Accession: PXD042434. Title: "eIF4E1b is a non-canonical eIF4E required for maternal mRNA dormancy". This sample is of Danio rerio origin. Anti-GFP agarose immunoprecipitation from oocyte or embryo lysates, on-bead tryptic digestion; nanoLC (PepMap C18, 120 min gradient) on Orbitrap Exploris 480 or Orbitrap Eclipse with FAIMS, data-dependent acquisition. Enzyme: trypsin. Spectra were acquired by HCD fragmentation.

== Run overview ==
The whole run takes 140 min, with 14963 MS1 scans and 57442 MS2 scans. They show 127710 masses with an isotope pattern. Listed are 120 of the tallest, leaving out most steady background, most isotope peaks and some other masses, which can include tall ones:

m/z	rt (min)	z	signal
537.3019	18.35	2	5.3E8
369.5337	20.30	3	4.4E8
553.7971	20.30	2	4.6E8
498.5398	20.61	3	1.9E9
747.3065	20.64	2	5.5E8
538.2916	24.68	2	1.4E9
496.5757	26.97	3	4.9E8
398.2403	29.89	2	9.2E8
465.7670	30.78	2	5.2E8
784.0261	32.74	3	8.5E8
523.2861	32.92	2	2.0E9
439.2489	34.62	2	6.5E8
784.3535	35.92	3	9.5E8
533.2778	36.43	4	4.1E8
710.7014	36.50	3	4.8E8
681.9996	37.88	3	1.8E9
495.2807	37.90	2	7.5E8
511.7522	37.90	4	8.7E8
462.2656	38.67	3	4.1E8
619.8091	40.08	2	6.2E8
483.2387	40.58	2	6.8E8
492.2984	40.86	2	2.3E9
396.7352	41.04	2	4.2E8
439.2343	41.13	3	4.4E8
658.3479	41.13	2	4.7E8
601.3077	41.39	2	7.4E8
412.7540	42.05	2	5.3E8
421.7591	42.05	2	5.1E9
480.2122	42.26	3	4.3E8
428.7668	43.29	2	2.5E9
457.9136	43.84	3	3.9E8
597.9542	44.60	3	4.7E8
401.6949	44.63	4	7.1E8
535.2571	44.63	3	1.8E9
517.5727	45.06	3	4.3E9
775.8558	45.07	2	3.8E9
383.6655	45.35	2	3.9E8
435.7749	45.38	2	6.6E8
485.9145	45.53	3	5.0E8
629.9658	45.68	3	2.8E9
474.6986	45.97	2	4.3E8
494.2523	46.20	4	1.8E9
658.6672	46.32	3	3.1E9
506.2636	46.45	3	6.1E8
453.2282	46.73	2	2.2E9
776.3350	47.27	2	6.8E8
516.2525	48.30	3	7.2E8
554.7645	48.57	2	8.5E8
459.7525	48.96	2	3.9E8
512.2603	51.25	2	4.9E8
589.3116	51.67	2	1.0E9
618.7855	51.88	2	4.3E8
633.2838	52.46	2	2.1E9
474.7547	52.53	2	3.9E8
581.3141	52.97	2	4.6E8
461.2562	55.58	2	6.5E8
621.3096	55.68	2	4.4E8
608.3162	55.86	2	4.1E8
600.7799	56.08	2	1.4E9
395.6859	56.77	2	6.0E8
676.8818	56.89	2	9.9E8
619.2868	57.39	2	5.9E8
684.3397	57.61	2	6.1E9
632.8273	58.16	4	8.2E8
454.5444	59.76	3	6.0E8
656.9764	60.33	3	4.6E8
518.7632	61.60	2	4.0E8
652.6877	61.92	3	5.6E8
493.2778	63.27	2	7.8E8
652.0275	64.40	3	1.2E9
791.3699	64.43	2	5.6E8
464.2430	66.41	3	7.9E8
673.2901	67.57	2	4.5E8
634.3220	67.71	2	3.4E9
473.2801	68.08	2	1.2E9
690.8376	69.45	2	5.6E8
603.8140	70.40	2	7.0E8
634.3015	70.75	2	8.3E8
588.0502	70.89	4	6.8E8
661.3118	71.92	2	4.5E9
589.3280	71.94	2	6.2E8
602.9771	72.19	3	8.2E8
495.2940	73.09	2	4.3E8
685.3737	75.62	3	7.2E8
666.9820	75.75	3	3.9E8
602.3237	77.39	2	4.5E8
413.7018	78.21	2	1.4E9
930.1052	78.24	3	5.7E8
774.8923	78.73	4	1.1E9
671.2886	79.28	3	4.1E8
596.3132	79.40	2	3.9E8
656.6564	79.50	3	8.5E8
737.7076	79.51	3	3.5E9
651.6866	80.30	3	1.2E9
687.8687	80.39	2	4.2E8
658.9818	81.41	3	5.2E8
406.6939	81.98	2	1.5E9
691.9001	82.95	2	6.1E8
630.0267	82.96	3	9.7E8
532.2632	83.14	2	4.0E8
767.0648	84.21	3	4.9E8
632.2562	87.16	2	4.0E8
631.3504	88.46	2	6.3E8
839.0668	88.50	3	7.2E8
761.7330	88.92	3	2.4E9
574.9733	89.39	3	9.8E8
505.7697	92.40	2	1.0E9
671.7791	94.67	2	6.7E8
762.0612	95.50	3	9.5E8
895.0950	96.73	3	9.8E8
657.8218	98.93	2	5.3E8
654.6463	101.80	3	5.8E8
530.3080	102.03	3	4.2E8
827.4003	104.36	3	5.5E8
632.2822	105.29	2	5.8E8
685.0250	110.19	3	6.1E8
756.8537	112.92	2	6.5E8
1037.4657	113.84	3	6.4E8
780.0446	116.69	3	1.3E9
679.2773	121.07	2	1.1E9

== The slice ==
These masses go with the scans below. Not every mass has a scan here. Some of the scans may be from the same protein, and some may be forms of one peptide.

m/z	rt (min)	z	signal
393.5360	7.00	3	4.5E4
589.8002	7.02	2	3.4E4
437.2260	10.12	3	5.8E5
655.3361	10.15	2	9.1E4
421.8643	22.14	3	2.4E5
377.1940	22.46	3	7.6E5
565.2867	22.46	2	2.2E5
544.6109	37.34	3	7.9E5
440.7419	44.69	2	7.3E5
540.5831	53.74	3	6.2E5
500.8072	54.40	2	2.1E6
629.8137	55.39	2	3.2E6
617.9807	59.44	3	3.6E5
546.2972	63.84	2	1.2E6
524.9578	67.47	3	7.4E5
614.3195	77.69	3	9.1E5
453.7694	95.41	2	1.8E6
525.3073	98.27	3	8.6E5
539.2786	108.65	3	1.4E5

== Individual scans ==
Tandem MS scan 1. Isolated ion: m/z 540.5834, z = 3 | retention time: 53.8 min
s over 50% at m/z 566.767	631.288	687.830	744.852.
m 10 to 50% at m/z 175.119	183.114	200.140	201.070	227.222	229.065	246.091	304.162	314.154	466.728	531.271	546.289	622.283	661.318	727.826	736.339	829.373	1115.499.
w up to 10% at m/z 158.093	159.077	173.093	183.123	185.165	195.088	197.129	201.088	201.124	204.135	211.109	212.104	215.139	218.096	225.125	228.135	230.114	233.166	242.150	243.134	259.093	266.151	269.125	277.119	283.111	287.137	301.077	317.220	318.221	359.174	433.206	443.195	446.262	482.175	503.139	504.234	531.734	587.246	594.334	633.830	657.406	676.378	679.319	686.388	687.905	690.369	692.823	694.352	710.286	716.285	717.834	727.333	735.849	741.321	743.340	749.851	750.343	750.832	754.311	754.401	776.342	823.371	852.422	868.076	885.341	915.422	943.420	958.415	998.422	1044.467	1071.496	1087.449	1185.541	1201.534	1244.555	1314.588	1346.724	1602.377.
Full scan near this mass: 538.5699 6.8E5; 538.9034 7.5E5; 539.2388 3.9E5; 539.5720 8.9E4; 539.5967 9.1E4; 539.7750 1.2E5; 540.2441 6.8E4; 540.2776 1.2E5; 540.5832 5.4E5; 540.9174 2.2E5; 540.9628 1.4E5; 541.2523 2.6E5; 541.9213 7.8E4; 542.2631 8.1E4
Peak annotations: 175.119 is y1 +R, 304.162 is y2 +E, 433.206 is y3 +E, 546.289 is y4 +L, 661.318 is y5 +D, 776.342 is y6 +D, 466.728 is y7^2 +R, 566.767 is y9^2 +AE, 631.288 is y10^2 +E, 687.830 is y11^2 +L, 744.852 is y12^2 +N, 246.091 is b2 +MN, 359.174 is b3 +L, 158.093 is y1-NH3, 287.137 is y2-NH3, 915.422 is y7-NH3, 1044.467 is y8-NH3, 1115.499 is y9-NH3, 622.283 is y10-H2O^2, 679.319 is y11-NH3^2, 735.849 is y12-H2O^2, 736.339 is y12-NH3^2, 229.065 is b2-NH3, 218.096 is a2, 173.093 is int EA-CO, 200.140 is int NL-CO, 201.088 is int EA, 215.139 is int LE-CO, 225.125 is int LE-H2O, 228.135 is int NL, 243.134 is int LE, 259.093 is int EE
Candidate: MNLEAERDDLEER (confident, 99%)

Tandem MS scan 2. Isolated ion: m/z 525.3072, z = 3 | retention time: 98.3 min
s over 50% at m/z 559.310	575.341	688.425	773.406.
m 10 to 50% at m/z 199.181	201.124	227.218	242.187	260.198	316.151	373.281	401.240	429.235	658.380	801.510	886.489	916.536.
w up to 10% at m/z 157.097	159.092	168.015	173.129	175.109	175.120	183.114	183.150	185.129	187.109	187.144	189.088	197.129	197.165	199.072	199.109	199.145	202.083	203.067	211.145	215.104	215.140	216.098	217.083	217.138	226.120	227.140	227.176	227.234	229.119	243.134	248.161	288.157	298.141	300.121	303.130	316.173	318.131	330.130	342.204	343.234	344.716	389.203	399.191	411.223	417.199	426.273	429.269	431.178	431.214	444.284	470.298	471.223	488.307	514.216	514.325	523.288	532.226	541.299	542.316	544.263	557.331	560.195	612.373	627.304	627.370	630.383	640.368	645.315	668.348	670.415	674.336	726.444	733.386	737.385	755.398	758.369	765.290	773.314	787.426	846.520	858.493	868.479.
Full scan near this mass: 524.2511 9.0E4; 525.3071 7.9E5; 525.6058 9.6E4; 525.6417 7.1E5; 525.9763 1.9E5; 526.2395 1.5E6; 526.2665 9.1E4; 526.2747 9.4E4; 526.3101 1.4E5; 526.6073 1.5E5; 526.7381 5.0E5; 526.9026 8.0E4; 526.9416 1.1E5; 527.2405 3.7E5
Peak annotations: 260.198 is y2 +LK, 373.281 is y3 +I, 187.144 is y3^2, 488.307 is y4 +D, 575.341 is y5 +S, 688.425 is y6 +I, 344.716 is y6^2, 801.510 is y7 +L, 916.536 is y8 +D, 242.187 is b2 +KL, 343.234 is b3 +T, 444.284 is b4 +T, 559.310 is b5 +D, 658.380 is b6 +V, 773.406 is b7 +D, 886.489 is b8 +L, 470.298 is y4-H2O, 557.331 is y5-H2O, 670.415 is y6-H2O, 426.273 is b4-H2O, 541.299 is b5-H2O, 640.368 is b6-H2O, 755.398 is b7-H2O, 868.479 is b8-H2O, 630.383 is a6, 858.493 is a8, 173.129 is int IS-CO, 183.114 is int IS-H2O, 187.109 is int DV-CO, 189.088 is int TD-CO, 197.129 is int LT-H2O, 199.072 is int TD-H2O, 199.181 is int LI-CO, 201.124 is int IS, 203.067 is int SD, 215.104 is int DV, 215.140 is int LT, 217.083 is int TD, 227.176 is int LI, 229.119 is int DL, 298.141 is int TDV-H2O, 300.121 is int TTD-H2O, 316.151 is int TDV, 318.131 is int TTD, 330.130 is int DVD, 342.204 is int DLI, 417.199 is int TTDV, 429.235 is int DLIS, 431.178 is int TDVD, 431.214 is int LTTD
Candidate: KLTTDVDLISDILK (confident, 99%)

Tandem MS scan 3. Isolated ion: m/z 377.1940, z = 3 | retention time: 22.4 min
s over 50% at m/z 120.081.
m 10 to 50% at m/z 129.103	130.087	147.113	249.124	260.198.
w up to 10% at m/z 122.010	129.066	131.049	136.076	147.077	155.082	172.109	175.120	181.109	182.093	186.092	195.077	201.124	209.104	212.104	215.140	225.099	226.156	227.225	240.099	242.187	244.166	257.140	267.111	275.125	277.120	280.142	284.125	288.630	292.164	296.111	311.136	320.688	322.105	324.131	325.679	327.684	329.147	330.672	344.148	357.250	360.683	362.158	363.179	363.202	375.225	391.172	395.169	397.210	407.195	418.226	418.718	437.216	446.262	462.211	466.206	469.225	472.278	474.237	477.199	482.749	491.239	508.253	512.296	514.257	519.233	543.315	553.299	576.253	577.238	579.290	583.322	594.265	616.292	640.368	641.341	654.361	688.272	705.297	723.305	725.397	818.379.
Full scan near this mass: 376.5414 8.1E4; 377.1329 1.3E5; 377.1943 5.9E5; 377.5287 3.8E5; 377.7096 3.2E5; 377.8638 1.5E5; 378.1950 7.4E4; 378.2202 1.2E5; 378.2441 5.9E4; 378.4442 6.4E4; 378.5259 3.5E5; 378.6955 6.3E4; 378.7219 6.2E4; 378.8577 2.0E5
Peak annotations: 147.113 is y1 +K, 260.198 is y2 +L, 375.225 is y3 +D, 446.262 is y4 +A, 583.322 is y5 +H, 292.164 is y5^2, 654.361 is y6 +A, 327.684 is y6^2, 725.397 is y7 +A, 363.202 is y7^2, 277.120 is b2 +FE, 129.103 is y1-H2O, 130.087 is y1-NH3, 242.187 is y2-H2O, 418.226 is y8-H2O^2, 418.718 is y8-NH3^2, 482.749 is y9-H2O^2, 249.124 is a2, 181.109 is int AH-CO, 209.104 is int AH, 280.142 is int AAH, 311.136 is int EQA-H2O, 324.131 is int HAD, 329.147 is int EQA, 395.169 is int AHAD, 437.216 is int HADL, 120.081 is immonium F
Candidate: FEQAAHADLK (confident, 99%)

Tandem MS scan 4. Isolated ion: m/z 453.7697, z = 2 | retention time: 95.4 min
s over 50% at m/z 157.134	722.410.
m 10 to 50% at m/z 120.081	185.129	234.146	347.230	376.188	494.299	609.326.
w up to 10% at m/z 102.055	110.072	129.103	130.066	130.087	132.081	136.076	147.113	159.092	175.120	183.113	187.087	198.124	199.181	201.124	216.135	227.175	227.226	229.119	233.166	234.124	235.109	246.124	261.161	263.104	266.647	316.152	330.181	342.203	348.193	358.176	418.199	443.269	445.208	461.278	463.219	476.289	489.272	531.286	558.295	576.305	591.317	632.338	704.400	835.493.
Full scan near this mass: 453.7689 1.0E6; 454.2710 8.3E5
Peak annotations: 147.113 is y1 +K, 234.146 is y2 +S, 347.230 is y3 +L, 494.299 is y4 +F, 609.326 is y5 +D, 722.410 is y6 +L, 835.493 is y7 +L, 185.129 is b2 +AL, 129.103 is y1-H2O, 130.087 is y1-NH3, 216.135 is y2-H2O, 476.289 is y4-H2O, 591.317 is y5-H2O, 704.400 is y6-H2O, 157.134 is a2, 183.113 is int LS-H2O, 199.181 is int LL-CO, 201.124 is int LS, 227.175 is int LL, 229.119 is int LD, 233.166 is int FL-CO, 235.109 is int DF-CO, 261.161 is int FL, 263.104 is int DF, 330.181 is int FLS-H2O, 342.203 is int LLD, 348.193 is int FLS, 376.188 is int LDF, 463.219 is int DFLS, 489.272 is int LLDF, 120.081 is immonium F
Candidate: ALLDFLSK (confident, 99%)

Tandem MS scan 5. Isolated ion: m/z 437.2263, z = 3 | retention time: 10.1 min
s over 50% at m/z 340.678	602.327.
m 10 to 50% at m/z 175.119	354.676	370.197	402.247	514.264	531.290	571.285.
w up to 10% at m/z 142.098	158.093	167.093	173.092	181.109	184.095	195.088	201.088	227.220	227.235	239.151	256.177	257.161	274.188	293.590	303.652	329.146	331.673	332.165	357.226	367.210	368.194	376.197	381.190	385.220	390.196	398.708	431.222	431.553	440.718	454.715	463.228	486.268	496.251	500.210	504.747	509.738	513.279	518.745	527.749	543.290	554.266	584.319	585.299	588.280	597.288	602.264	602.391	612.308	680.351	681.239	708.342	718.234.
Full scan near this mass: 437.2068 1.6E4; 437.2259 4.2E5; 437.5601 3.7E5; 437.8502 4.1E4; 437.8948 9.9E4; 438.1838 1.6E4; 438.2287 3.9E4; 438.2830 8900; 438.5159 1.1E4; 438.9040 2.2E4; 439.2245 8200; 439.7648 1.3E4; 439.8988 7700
Peak annotations: 175.119 is y1 +R, 274.188 is y2 +V, 402.247 is y3 +Q, 531.290 is y4 +E, 602.327 is y5 +A, 370.197 is y6^2 +H, 398.708 is y7^2 +G, 463.228 is y8^2 +E, 527.749 is y9^2 +E, 256.177 is b2 +VR, 385.220 is b3 +E, 514.264 is b4 +E, 571.285 is b5 +G, 708.342 is b6 +H, 354.676 is b6^2, 390.196 is b7^2 +A, 454.715 is b8^2 +E, 518.745 is b9^2 +Q, 158.093 is y1-NH3, 257.161 is y2-NH3, 513.279 is y4-H2O, 584.319 is y5-H2O, 585.299 is y5-NH3, 597.288 is y10-NH3^2, 239.151 is b2-NH3, 367.210 is b3-H2O, 368.194 is b3-NH3, 496.251 is b4-H2O, 381.190 is b7-H2O^2, 509.738 is b9-H2O^2, 357.226 is a3, 486.268 is a4, 543.290 is a5, 680.351 is a6, 431.222 is prec-H2O^3, 431.553 is prec-NH3^3, 167.093 is int GH-CO, 173.092 is int AE-CO, 195.088 is int GH, 201.088 is int AE, 329.146 is int AEQ
Candidate: VREEGHAEQVR (confident, 99%)

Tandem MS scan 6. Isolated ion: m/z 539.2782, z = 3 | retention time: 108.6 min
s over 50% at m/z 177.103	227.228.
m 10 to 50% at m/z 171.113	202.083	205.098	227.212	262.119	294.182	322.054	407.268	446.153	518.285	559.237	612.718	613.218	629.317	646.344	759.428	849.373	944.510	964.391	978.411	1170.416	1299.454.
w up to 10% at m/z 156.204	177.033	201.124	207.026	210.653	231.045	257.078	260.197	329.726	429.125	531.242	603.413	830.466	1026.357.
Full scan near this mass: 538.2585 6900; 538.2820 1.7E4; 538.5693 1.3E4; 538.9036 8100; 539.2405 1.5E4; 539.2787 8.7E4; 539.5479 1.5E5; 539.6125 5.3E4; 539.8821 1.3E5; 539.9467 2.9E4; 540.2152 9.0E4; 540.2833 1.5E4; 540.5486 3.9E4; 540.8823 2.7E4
Peak annotations: 260.197 is y2 +LK, 518.285 is y4 +EE, 646.344 is y5 +Q, 759.428 is y6 +L, 830.466 is y7 +A, 944.510 is y8 +N, 202.083 is b2 +NS, 446.153 is b4 +ED, 559.237 is b5 +I, 629.317 is y5-NH3, 429.125 is b4-NH3, 531.242 is a5
Candidate: NSEDIINALQEELK (confident, 99%)

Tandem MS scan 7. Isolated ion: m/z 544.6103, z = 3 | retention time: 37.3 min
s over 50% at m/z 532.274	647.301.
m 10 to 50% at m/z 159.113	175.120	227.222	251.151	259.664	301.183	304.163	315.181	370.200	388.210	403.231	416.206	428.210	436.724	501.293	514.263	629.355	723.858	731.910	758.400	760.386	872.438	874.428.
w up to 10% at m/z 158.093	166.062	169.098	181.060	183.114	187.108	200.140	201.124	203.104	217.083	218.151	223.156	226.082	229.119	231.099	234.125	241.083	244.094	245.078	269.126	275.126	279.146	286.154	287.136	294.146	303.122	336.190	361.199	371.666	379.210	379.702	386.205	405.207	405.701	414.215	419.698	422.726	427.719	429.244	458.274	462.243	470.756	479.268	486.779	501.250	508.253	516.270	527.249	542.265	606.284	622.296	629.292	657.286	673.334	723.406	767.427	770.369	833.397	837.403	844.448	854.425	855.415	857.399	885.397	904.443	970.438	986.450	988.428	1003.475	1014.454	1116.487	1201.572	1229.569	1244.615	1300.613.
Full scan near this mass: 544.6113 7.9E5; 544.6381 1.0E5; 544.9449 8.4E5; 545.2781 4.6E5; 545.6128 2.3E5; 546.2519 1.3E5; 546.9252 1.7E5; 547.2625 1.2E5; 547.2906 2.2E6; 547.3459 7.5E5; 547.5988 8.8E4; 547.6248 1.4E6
Peak annotations: 175.120 is y1 +R, 304.163 is y2 +E, 403.231 is y3 +V, 532.274 is y4 +E, 647.301 is y5 +D, 760.386 is y6 +L, 874.428 is y7 +N, 1003.475 is y8 +E, 1244.615 is y10 +LQ, 251.151 is b2 +LH, 388.210 is b3 +H, 501.293 is b4 +L, 629.355 is b5 +Q, 315.181 is b5^2, 758.400 is b6 +E, 379.702 is b6^2, 872.438 is b7 +N, 436.724 is b7^2, 158.093 is y1-NH3, 286.154 is y2-H2O, 287.136 is y2-NH3, 386.205 is y3-NH3, 514.263 is y4-H2O, 629.292 is y5-H2O, 857.399 is y7-NH3, 986.450 is y8-NH3, 370.200 is b3-H2O, 854.425 is b7-H2O, 855.415 is b7-NH3, 427.719 is b7-H2O^2, 428.210 is b7-NH3^2, 542.265 is b9-NH3^2, 223.156 is a2, 844.448 is a7, 201.124 is int LD-CO, 217.083 is int DE-CO, 226.082 is int EN-H2O, 229.119 is int LD, 244.094 is int EN, 245.078 is int DE, 275.126 is int HH, 379.210 is int HLQ, 508.253 is int HLQE, 516.270 is int HHLQ
Candidate: LHHLQENLDEVER (confident, 99%)

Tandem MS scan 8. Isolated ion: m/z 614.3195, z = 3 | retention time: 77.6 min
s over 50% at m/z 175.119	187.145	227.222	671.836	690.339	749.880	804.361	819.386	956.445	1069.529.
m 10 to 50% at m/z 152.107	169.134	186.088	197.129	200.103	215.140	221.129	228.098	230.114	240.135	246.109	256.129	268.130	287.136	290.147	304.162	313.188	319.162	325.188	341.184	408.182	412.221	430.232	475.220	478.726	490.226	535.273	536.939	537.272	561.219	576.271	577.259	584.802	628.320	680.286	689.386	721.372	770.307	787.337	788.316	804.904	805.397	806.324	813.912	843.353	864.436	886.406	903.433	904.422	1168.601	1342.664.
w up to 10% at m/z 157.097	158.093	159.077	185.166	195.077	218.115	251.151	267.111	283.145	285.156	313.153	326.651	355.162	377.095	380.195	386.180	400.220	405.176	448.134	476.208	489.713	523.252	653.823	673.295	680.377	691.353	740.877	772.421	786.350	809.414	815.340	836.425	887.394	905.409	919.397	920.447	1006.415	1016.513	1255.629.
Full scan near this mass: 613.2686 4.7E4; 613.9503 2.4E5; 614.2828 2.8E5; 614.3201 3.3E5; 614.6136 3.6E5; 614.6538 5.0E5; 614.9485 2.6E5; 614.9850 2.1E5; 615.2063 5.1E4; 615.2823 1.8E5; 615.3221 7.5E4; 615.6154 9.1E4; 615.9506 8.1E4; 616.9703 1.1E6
Peak annotations: 175.119 is y1 +R, 304.162 is y2 +E, 490.226 is y4 +GE, 577.259 is y5 +S, 690.339 is y6 +L, 819.386 is y7 +E, 956.445 is y8 +H, 478.726 is y8^2, 1069.529 is y9 +L, 535.273 is y9^2, 1168.601 is y10 +V, 584.802 is y10^2, 1255.629 is y11 +S, 628.320 is y11^2, 1342.664 is y12 +S, 671.836 is y12^2, 721.372 is y13^2 +V, 749.880 is y14^2 +G, 813.912 is y15^2 +Q, 864.436 is y16^2 +T, 215.140 is b2 +LT, 400.220 is b4 +QG, 772.421 is b8, 158.093 is y1-NH3, 287.136 is y2-NH3, 740.877 is y14-H2O^2, 804.904 is y15-H2O^2, 805.397 is y15-NH3^2, 197.129 is b2-H2O, 325.188 is b3-H2O, 187.145 is a2, 157.097 is int GV, 186.088 is int QG, 230.114 is int TQ, 251.151 is int LH, 267.111 is int HE, 285.156 is int QGV, 380.195 is int LHE
Candidate: LTQGVSSVLHELSGEER (confident, 99%)

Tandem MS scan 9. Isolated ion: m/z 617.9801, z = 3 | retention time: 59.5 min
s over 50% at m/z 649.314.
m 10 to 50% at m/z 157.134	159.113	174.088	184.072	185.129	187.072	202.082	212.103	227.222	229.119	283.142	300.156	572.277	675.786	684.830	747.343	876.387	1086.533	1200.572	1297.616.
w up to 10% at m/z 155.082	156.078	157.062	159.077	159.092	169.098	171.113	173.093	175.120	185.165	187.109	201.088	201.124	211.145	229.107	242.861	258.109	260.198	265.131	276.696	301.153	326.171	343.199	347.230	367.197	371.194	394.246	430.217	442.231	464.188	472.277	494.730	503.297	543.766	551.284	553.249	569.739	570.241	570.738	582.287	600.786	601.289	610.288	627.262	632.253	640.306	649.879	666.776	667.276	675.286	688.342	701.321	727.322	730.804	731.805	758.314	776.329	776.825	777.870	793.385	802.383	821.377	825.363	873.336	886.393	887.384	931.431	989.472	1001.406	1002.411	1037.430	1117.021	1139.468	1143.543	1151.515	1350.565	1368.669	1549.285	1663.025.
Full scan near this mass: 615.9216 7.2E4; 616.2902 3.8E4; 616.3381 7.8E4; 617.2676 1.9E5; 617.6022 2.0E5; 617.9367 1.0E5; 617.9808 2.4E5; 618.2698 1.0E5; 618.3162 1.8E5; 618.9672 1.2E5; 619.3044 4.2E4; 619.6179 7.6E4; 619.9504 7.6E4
Peak annotations: 367.197 is y3 +GYK, 610.288 is y5 +NE, 747.343 is y6 +H, 876.387 is y7 +E, 989.472 is y8 +L, 1086.533 is y9 +P, 543.766 is y9^2, 1143.543 is y10 +G, 572.277 is y10^2, 1200.572 is y11 +G, 600.786 is y11^2, 1297.616 is y12 +P, 649.314 is y12^2, 1368.669 is y13 +A, 684.830 is y13^2, 777.870 is y15^2 +DA, 185.129 is b2 +LA, 640.306 is y12-H2O^2, 157.134 is a2, 212.103 is int PGG, 258.109 is int DAA, 283.142 is int APGG, 300.156 is int ALD, 371.194 is int ALDA, 551.284 is int PGGPLE, 601.289 is y11^2 M+1
Candidate: LALDAAPGGPLEHNEGYK (confident, 99%)

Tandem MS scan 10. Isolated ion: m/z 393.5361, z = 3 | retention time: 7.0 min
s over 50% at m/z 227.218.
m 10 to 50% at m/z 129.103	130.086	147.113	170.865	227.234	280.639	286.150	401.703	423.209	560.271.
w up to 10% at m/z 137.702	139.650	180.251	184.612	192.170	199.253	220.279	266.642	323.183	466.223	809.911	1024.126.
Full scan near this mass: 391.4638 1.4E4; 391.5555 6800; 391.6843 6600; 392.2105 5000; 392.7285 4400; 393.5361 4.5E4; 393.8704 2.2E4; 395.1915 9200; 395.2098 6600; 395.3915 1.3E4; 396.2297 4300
Peak annotations: 147.113 is y1 +K, 286.150 is b2 +ER, 423.209 is b3 +H, 560.271 is b4 +H, 280.639 is b4^2, 401.703 is b6^2 +LE, 466.223 is b7^2 +E, 129.103 is y1-H2O, 130.086 is y1-NH3
Candidate: ERHHLEETK (probable, 95%)

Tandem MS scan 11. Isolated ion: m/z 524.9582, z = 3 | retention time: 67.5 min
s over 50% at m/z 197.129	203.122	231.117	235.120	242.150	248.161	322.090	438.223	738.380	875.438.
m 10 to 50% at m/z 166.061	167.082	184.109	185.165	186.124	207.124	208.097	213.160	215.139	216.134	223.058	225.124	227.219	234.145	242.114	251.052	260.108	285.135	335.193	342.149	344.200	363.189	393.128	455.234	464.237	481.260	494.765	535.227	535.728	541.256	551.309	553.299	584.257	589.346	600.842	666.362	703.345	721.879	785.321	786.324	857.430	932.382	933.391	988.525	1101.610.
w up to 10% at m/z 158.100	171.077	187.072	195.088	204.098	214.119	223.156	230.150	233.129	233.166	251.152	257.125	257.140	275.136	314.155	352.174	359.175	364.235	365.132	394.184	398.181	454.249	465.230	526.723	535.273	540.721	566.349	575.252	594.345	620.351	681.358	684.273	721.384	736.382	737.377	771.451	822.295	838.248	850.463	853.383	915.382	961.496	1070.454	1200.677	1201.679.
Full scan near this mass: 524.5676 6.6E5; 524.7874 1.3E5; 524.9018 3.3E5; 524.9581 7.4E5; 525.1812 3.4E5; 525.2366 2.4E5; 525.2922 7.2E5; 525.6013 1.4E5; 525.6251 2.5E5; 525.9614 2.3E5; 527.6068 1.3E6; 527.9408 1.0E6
Peak annotations: 234.145 is y2 +SK, 335.193 is y3 +T, 553.299 is y5 +AF, 681.358 is y6 +Q, 738.380 is y7 +G, 875.438 is y8 +H, 438.223 is y8^2, 988.525 is y9 +L, 494.765 is y9^2, 1101.610 is y10 +L, 551.309 is y10^2, 1200.677 is y11 +V, 600.842 is y11^2, 666.362 is y12^2 +M, 242.150 is b2 +LQ, 216.134 is y2-H2O, 465.230 is y4-NH3, 857.430 is y8-H2O, 721.384 is y13-H2O^2, 721.879 is y13-NH3^2, 225.124 is b2-NH3, 454.249 is b4-H2O, 455.234 is b4-NH3, 257.125 is int GQA, 344.200 is int MVL, 359.175 is int QMV, 364.235 is int LLH, 394.184 is int HGQA, 1201.679 is y11 M+1
Candidate: LQMVLLHGQAFTSK (confident, 99%)

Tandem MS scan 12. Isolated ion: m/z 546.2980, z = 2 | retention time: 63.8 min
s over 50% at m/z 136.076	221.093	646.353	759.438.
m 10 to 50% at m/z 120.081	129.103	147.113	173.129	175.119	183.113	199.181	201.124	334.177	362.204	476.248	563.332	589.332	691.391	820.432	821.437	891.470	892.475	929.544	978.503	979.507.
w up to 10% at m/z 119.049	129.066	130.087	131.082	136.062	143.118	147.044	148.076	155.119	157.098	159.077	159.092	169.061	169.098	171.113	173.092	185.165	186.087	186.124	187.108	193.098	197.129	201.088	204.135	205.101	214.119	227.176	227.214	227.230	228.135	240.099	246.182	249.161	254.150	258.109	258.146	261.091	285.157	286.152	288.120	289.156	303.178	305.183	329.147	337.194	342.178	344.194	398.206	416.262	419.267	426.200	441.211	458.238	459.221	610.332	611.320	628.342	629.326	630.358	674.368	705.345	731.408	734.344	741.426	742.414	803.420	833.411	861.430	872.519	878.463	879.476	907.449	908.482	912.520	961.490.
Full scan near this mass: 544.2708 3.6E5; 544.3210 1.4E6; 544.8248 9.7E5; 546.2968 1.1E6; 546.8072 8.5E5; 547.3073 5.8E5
Peak annotations: 175.119 is y1 +R, 303.178 is y2 +Q, 416.262 is y3 +I, 563.332 is y4 +F, 691.391 is y5 +Q, 820.432 is y6 +E, 891.470 is y7 +A, 978.503 is y8 +S, 201.124 is b2 +LS, 286.152 is y2-NH3, 674.368 is y5-NH3, 183.113 is b2-H2O, 254.150 is b3-H2O, 173.129 is a2, 288.120 is int SAE, 329.147 is int AEQ, 120.081 is immonium F, 892.475 is y7 M+1, 979.507 is y8 M+1
Candidate: LSAEQFIQR (confident, 99%)

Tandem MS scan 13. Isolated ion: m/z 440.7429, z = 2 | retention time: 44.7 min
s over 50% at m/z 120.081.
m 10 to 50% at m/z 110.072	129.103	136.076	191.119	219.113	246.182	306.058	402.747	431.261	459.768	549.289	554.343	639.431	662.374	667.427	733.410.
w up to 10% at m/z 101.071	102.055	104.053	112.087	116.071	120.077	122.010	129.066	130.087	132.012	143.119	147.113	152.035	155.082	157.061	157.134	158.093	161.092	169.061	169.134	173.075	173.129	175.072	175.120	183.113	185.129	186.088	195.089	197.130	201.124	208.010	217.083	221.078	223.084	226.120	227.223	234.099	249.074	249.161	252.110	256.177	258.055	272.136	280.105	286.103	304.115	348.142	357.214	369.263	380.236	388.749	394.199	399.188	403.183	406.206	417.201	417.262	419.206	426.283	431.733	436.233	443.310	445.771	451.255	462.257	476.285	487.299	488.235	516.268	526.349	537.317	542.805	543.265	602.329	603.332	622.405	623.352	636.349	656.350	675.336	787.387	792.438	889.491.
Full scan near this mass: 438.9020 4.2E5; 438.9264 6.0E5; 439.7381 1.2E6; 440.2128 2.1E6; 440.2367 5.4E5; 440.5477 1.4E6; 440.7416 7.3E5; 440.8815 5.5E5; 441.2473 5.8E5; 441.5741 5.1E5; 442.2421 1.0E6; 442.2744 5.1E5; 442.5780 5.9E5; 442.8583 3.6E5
Peak annotations: 147.113 is y1 +K, 246.182 is y2 +V, 462.257 is y4 +SE, 549.289 is y5 +S, 662.374 is y6 +I, 733.410 is y7 +A, 219.113 is b2 +FA, 129.103 is y1-H2O, 130.087 is y1-NH3, 357.214 is y3-H2O, 191.119 is a2, 286.103 is int SSE-H2O, 304.115 is int SSE, 403.183 is int SSEV, 417.201 is int ISSE, 102.055 is immonium E, 120.081 is immonium F
Candidate: FAISSEVK (probable, 95%)

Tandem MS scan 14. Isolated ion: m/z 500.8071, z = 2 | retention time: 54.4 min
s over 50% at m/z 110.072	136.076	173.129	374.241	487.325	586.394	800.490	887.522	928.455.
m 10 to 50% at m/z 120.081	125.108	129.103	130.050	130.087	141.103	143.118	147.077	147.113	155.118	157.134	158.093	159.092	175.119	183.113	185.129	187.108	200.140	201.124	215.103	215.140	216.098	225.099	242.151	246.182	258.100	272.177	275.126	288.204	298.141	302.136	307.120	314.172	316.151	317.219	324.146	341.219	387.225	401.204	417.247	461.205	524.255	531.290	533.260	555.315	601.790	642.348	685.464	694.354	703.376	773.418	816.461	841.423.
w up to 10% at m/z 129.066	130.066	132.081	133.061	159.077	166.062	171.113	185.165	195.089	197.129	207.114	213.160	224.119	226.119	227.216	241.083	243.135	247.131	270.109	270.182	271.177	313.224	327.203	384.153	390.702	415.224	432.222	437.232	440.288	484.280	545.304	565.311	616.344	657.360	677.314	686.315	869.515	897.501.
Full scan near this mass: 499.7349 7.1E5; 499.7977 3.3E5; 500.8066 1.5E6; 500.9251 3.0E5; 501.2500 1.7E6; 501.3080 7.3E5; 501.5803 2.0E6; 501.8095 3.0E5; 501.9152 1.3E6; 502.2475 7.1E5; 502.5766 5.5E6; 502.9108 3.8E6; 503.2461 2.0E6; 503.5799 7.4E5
Peak annotations: 147.113 is y1 +K, 246.182 is y2 +V, 317.219 is y3 +A, 374.241 is y4 +G, 487.325 is y5 +I, 586.394 is y6 +V, 685.464 is y7 +V, 800.490 is y8 +D, 887.522 is y9 +S, 201.124 is b2 +LS, 316.151 is b3 +D, 415.224 is b4 +V, 129.103 is y1-H2O, 130.087 is y1-NH3, 869.515 is y9-H2O, 183.113 is b2-H2O, 298.141 is b3-H2O, 173.129 is a2, 387.225 is a4, 242.151 is int IGA, 270.182 is int VIG, 302.136 is int SDV, 314.172 is int DVV, 341.219 is int VIGA, 401.204 is int SDVV
Candidate: LSDVVIGAVK (confident, 99%)
Likely also present: IWHHSFYNELR [z=3] - 175.119 is y1, 288.204 is y2, 417.247 is y3, 437.232 is b3, 531.290 is y4, 694.354 is y5, 841.423 is y6, 928.455 is y7

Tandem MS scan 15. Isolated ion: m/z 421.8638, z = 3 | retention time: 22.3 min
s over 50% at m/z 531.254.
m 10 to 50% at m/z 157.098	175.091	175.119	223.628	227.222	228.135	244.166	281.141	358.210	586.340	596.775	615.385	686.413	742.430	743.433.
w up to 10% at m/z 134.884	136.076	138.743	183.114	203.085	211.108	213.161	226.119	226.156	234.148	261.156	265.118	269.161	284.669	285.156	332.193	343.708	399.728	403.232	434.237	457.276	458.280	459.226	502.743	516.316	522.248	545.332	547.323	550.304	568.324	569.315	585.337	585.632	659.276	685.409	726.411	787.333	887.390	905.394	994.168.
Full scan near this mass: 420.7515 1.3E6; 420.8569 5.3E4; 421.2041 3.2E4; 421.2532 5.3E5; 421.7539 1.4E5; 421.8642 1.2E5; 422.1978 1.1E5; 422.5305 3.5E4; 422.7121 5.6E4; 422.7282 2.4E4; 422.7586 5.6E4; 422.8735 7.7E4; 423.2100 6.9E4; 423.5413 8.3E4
Peak annotations: 175.119 is y1 +R, 223.628 is y3^2 +RD, 281.141 is y4^2 +D, 459.226 is y7^2 +LQD, 502.743 is y8^2 +S, 531.254 is y9^2 +G, 596.775 is y10^2 +M, 203.085 is b2 +AM, 659.276 is y5-NH3, 787.333 is y6-NH3, 522.248 is y9-H2O^2, 175.091 is a2
Candidate: AMGSLQDDRDR (confident, 99%)

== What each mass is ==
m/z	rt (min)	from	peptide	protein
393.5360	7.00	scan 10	ERHHLEETK	golgb1
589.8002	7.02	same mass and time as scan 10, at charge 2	ERHHLEETK	golgb1
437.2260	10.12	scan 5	VREEGHAEQVR	golgb1
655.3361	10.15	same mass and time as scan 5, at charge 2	VREEGHAEQVR	golgb1
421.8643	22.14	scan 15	AMGSLQDDRDR	golgb1
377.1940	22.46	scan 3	FEQAAHADLK	golgb1
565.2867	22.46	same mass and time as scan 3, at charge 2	FEQAAHADLK	golgb1
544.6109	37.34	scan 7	LHHLQENLDEVER	golgb1
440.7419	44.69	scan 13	FAISSEVK	golgb1
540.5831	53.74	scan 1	MNLEAERDDLEER	golgb1
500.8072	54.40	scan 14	LSDVVIGAVK	larp4b
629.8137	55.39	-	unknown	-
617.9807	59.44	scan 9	LALDAAPGGPLEHNEGYK	golgb1
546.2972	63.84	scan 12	LSAEQFIQR	golgb1
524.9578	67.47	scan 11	LQMVLLHGQAFTSK	abhd14a
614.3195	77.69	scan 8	LTQGVSSVLHELSGEER	golgb1
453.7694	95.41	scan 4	ALLDFLSK	abhd14a
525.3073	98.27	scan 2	KLTTDVDLISDILK	larp4b
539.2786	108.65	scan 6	NSEDIINALQEELK	golgb1

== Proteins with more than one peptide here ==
- Scans 1, 3, 5, 6, 7, 8, 9, 10, 12, 13 and 15: 11 peptides of Golgin subfamily B member 1 isoform X1 (golgb1, A0A8M2BC86). These scans cover residues 5-21, 170-180, 767-779, 1365-1372, 1583-1591, 1679-1702, 2280-2292, 2483-2491, 2828-2838 and 3233-3250 of its 3356 residues.
- Scans 2 and 14: 2 peptides of La-related protein 4B isoform X1 (larp4b, A0A8M9PU52). These scans cover residues 1300-1313 and 1658-1667 of its 1838 residues.
- Scans 4 and 11: 2 peptides of Protein ABHD14A (abhd14a, Q1LV46). These scans cover residues 94-107 and 261-268 of its 270 residues.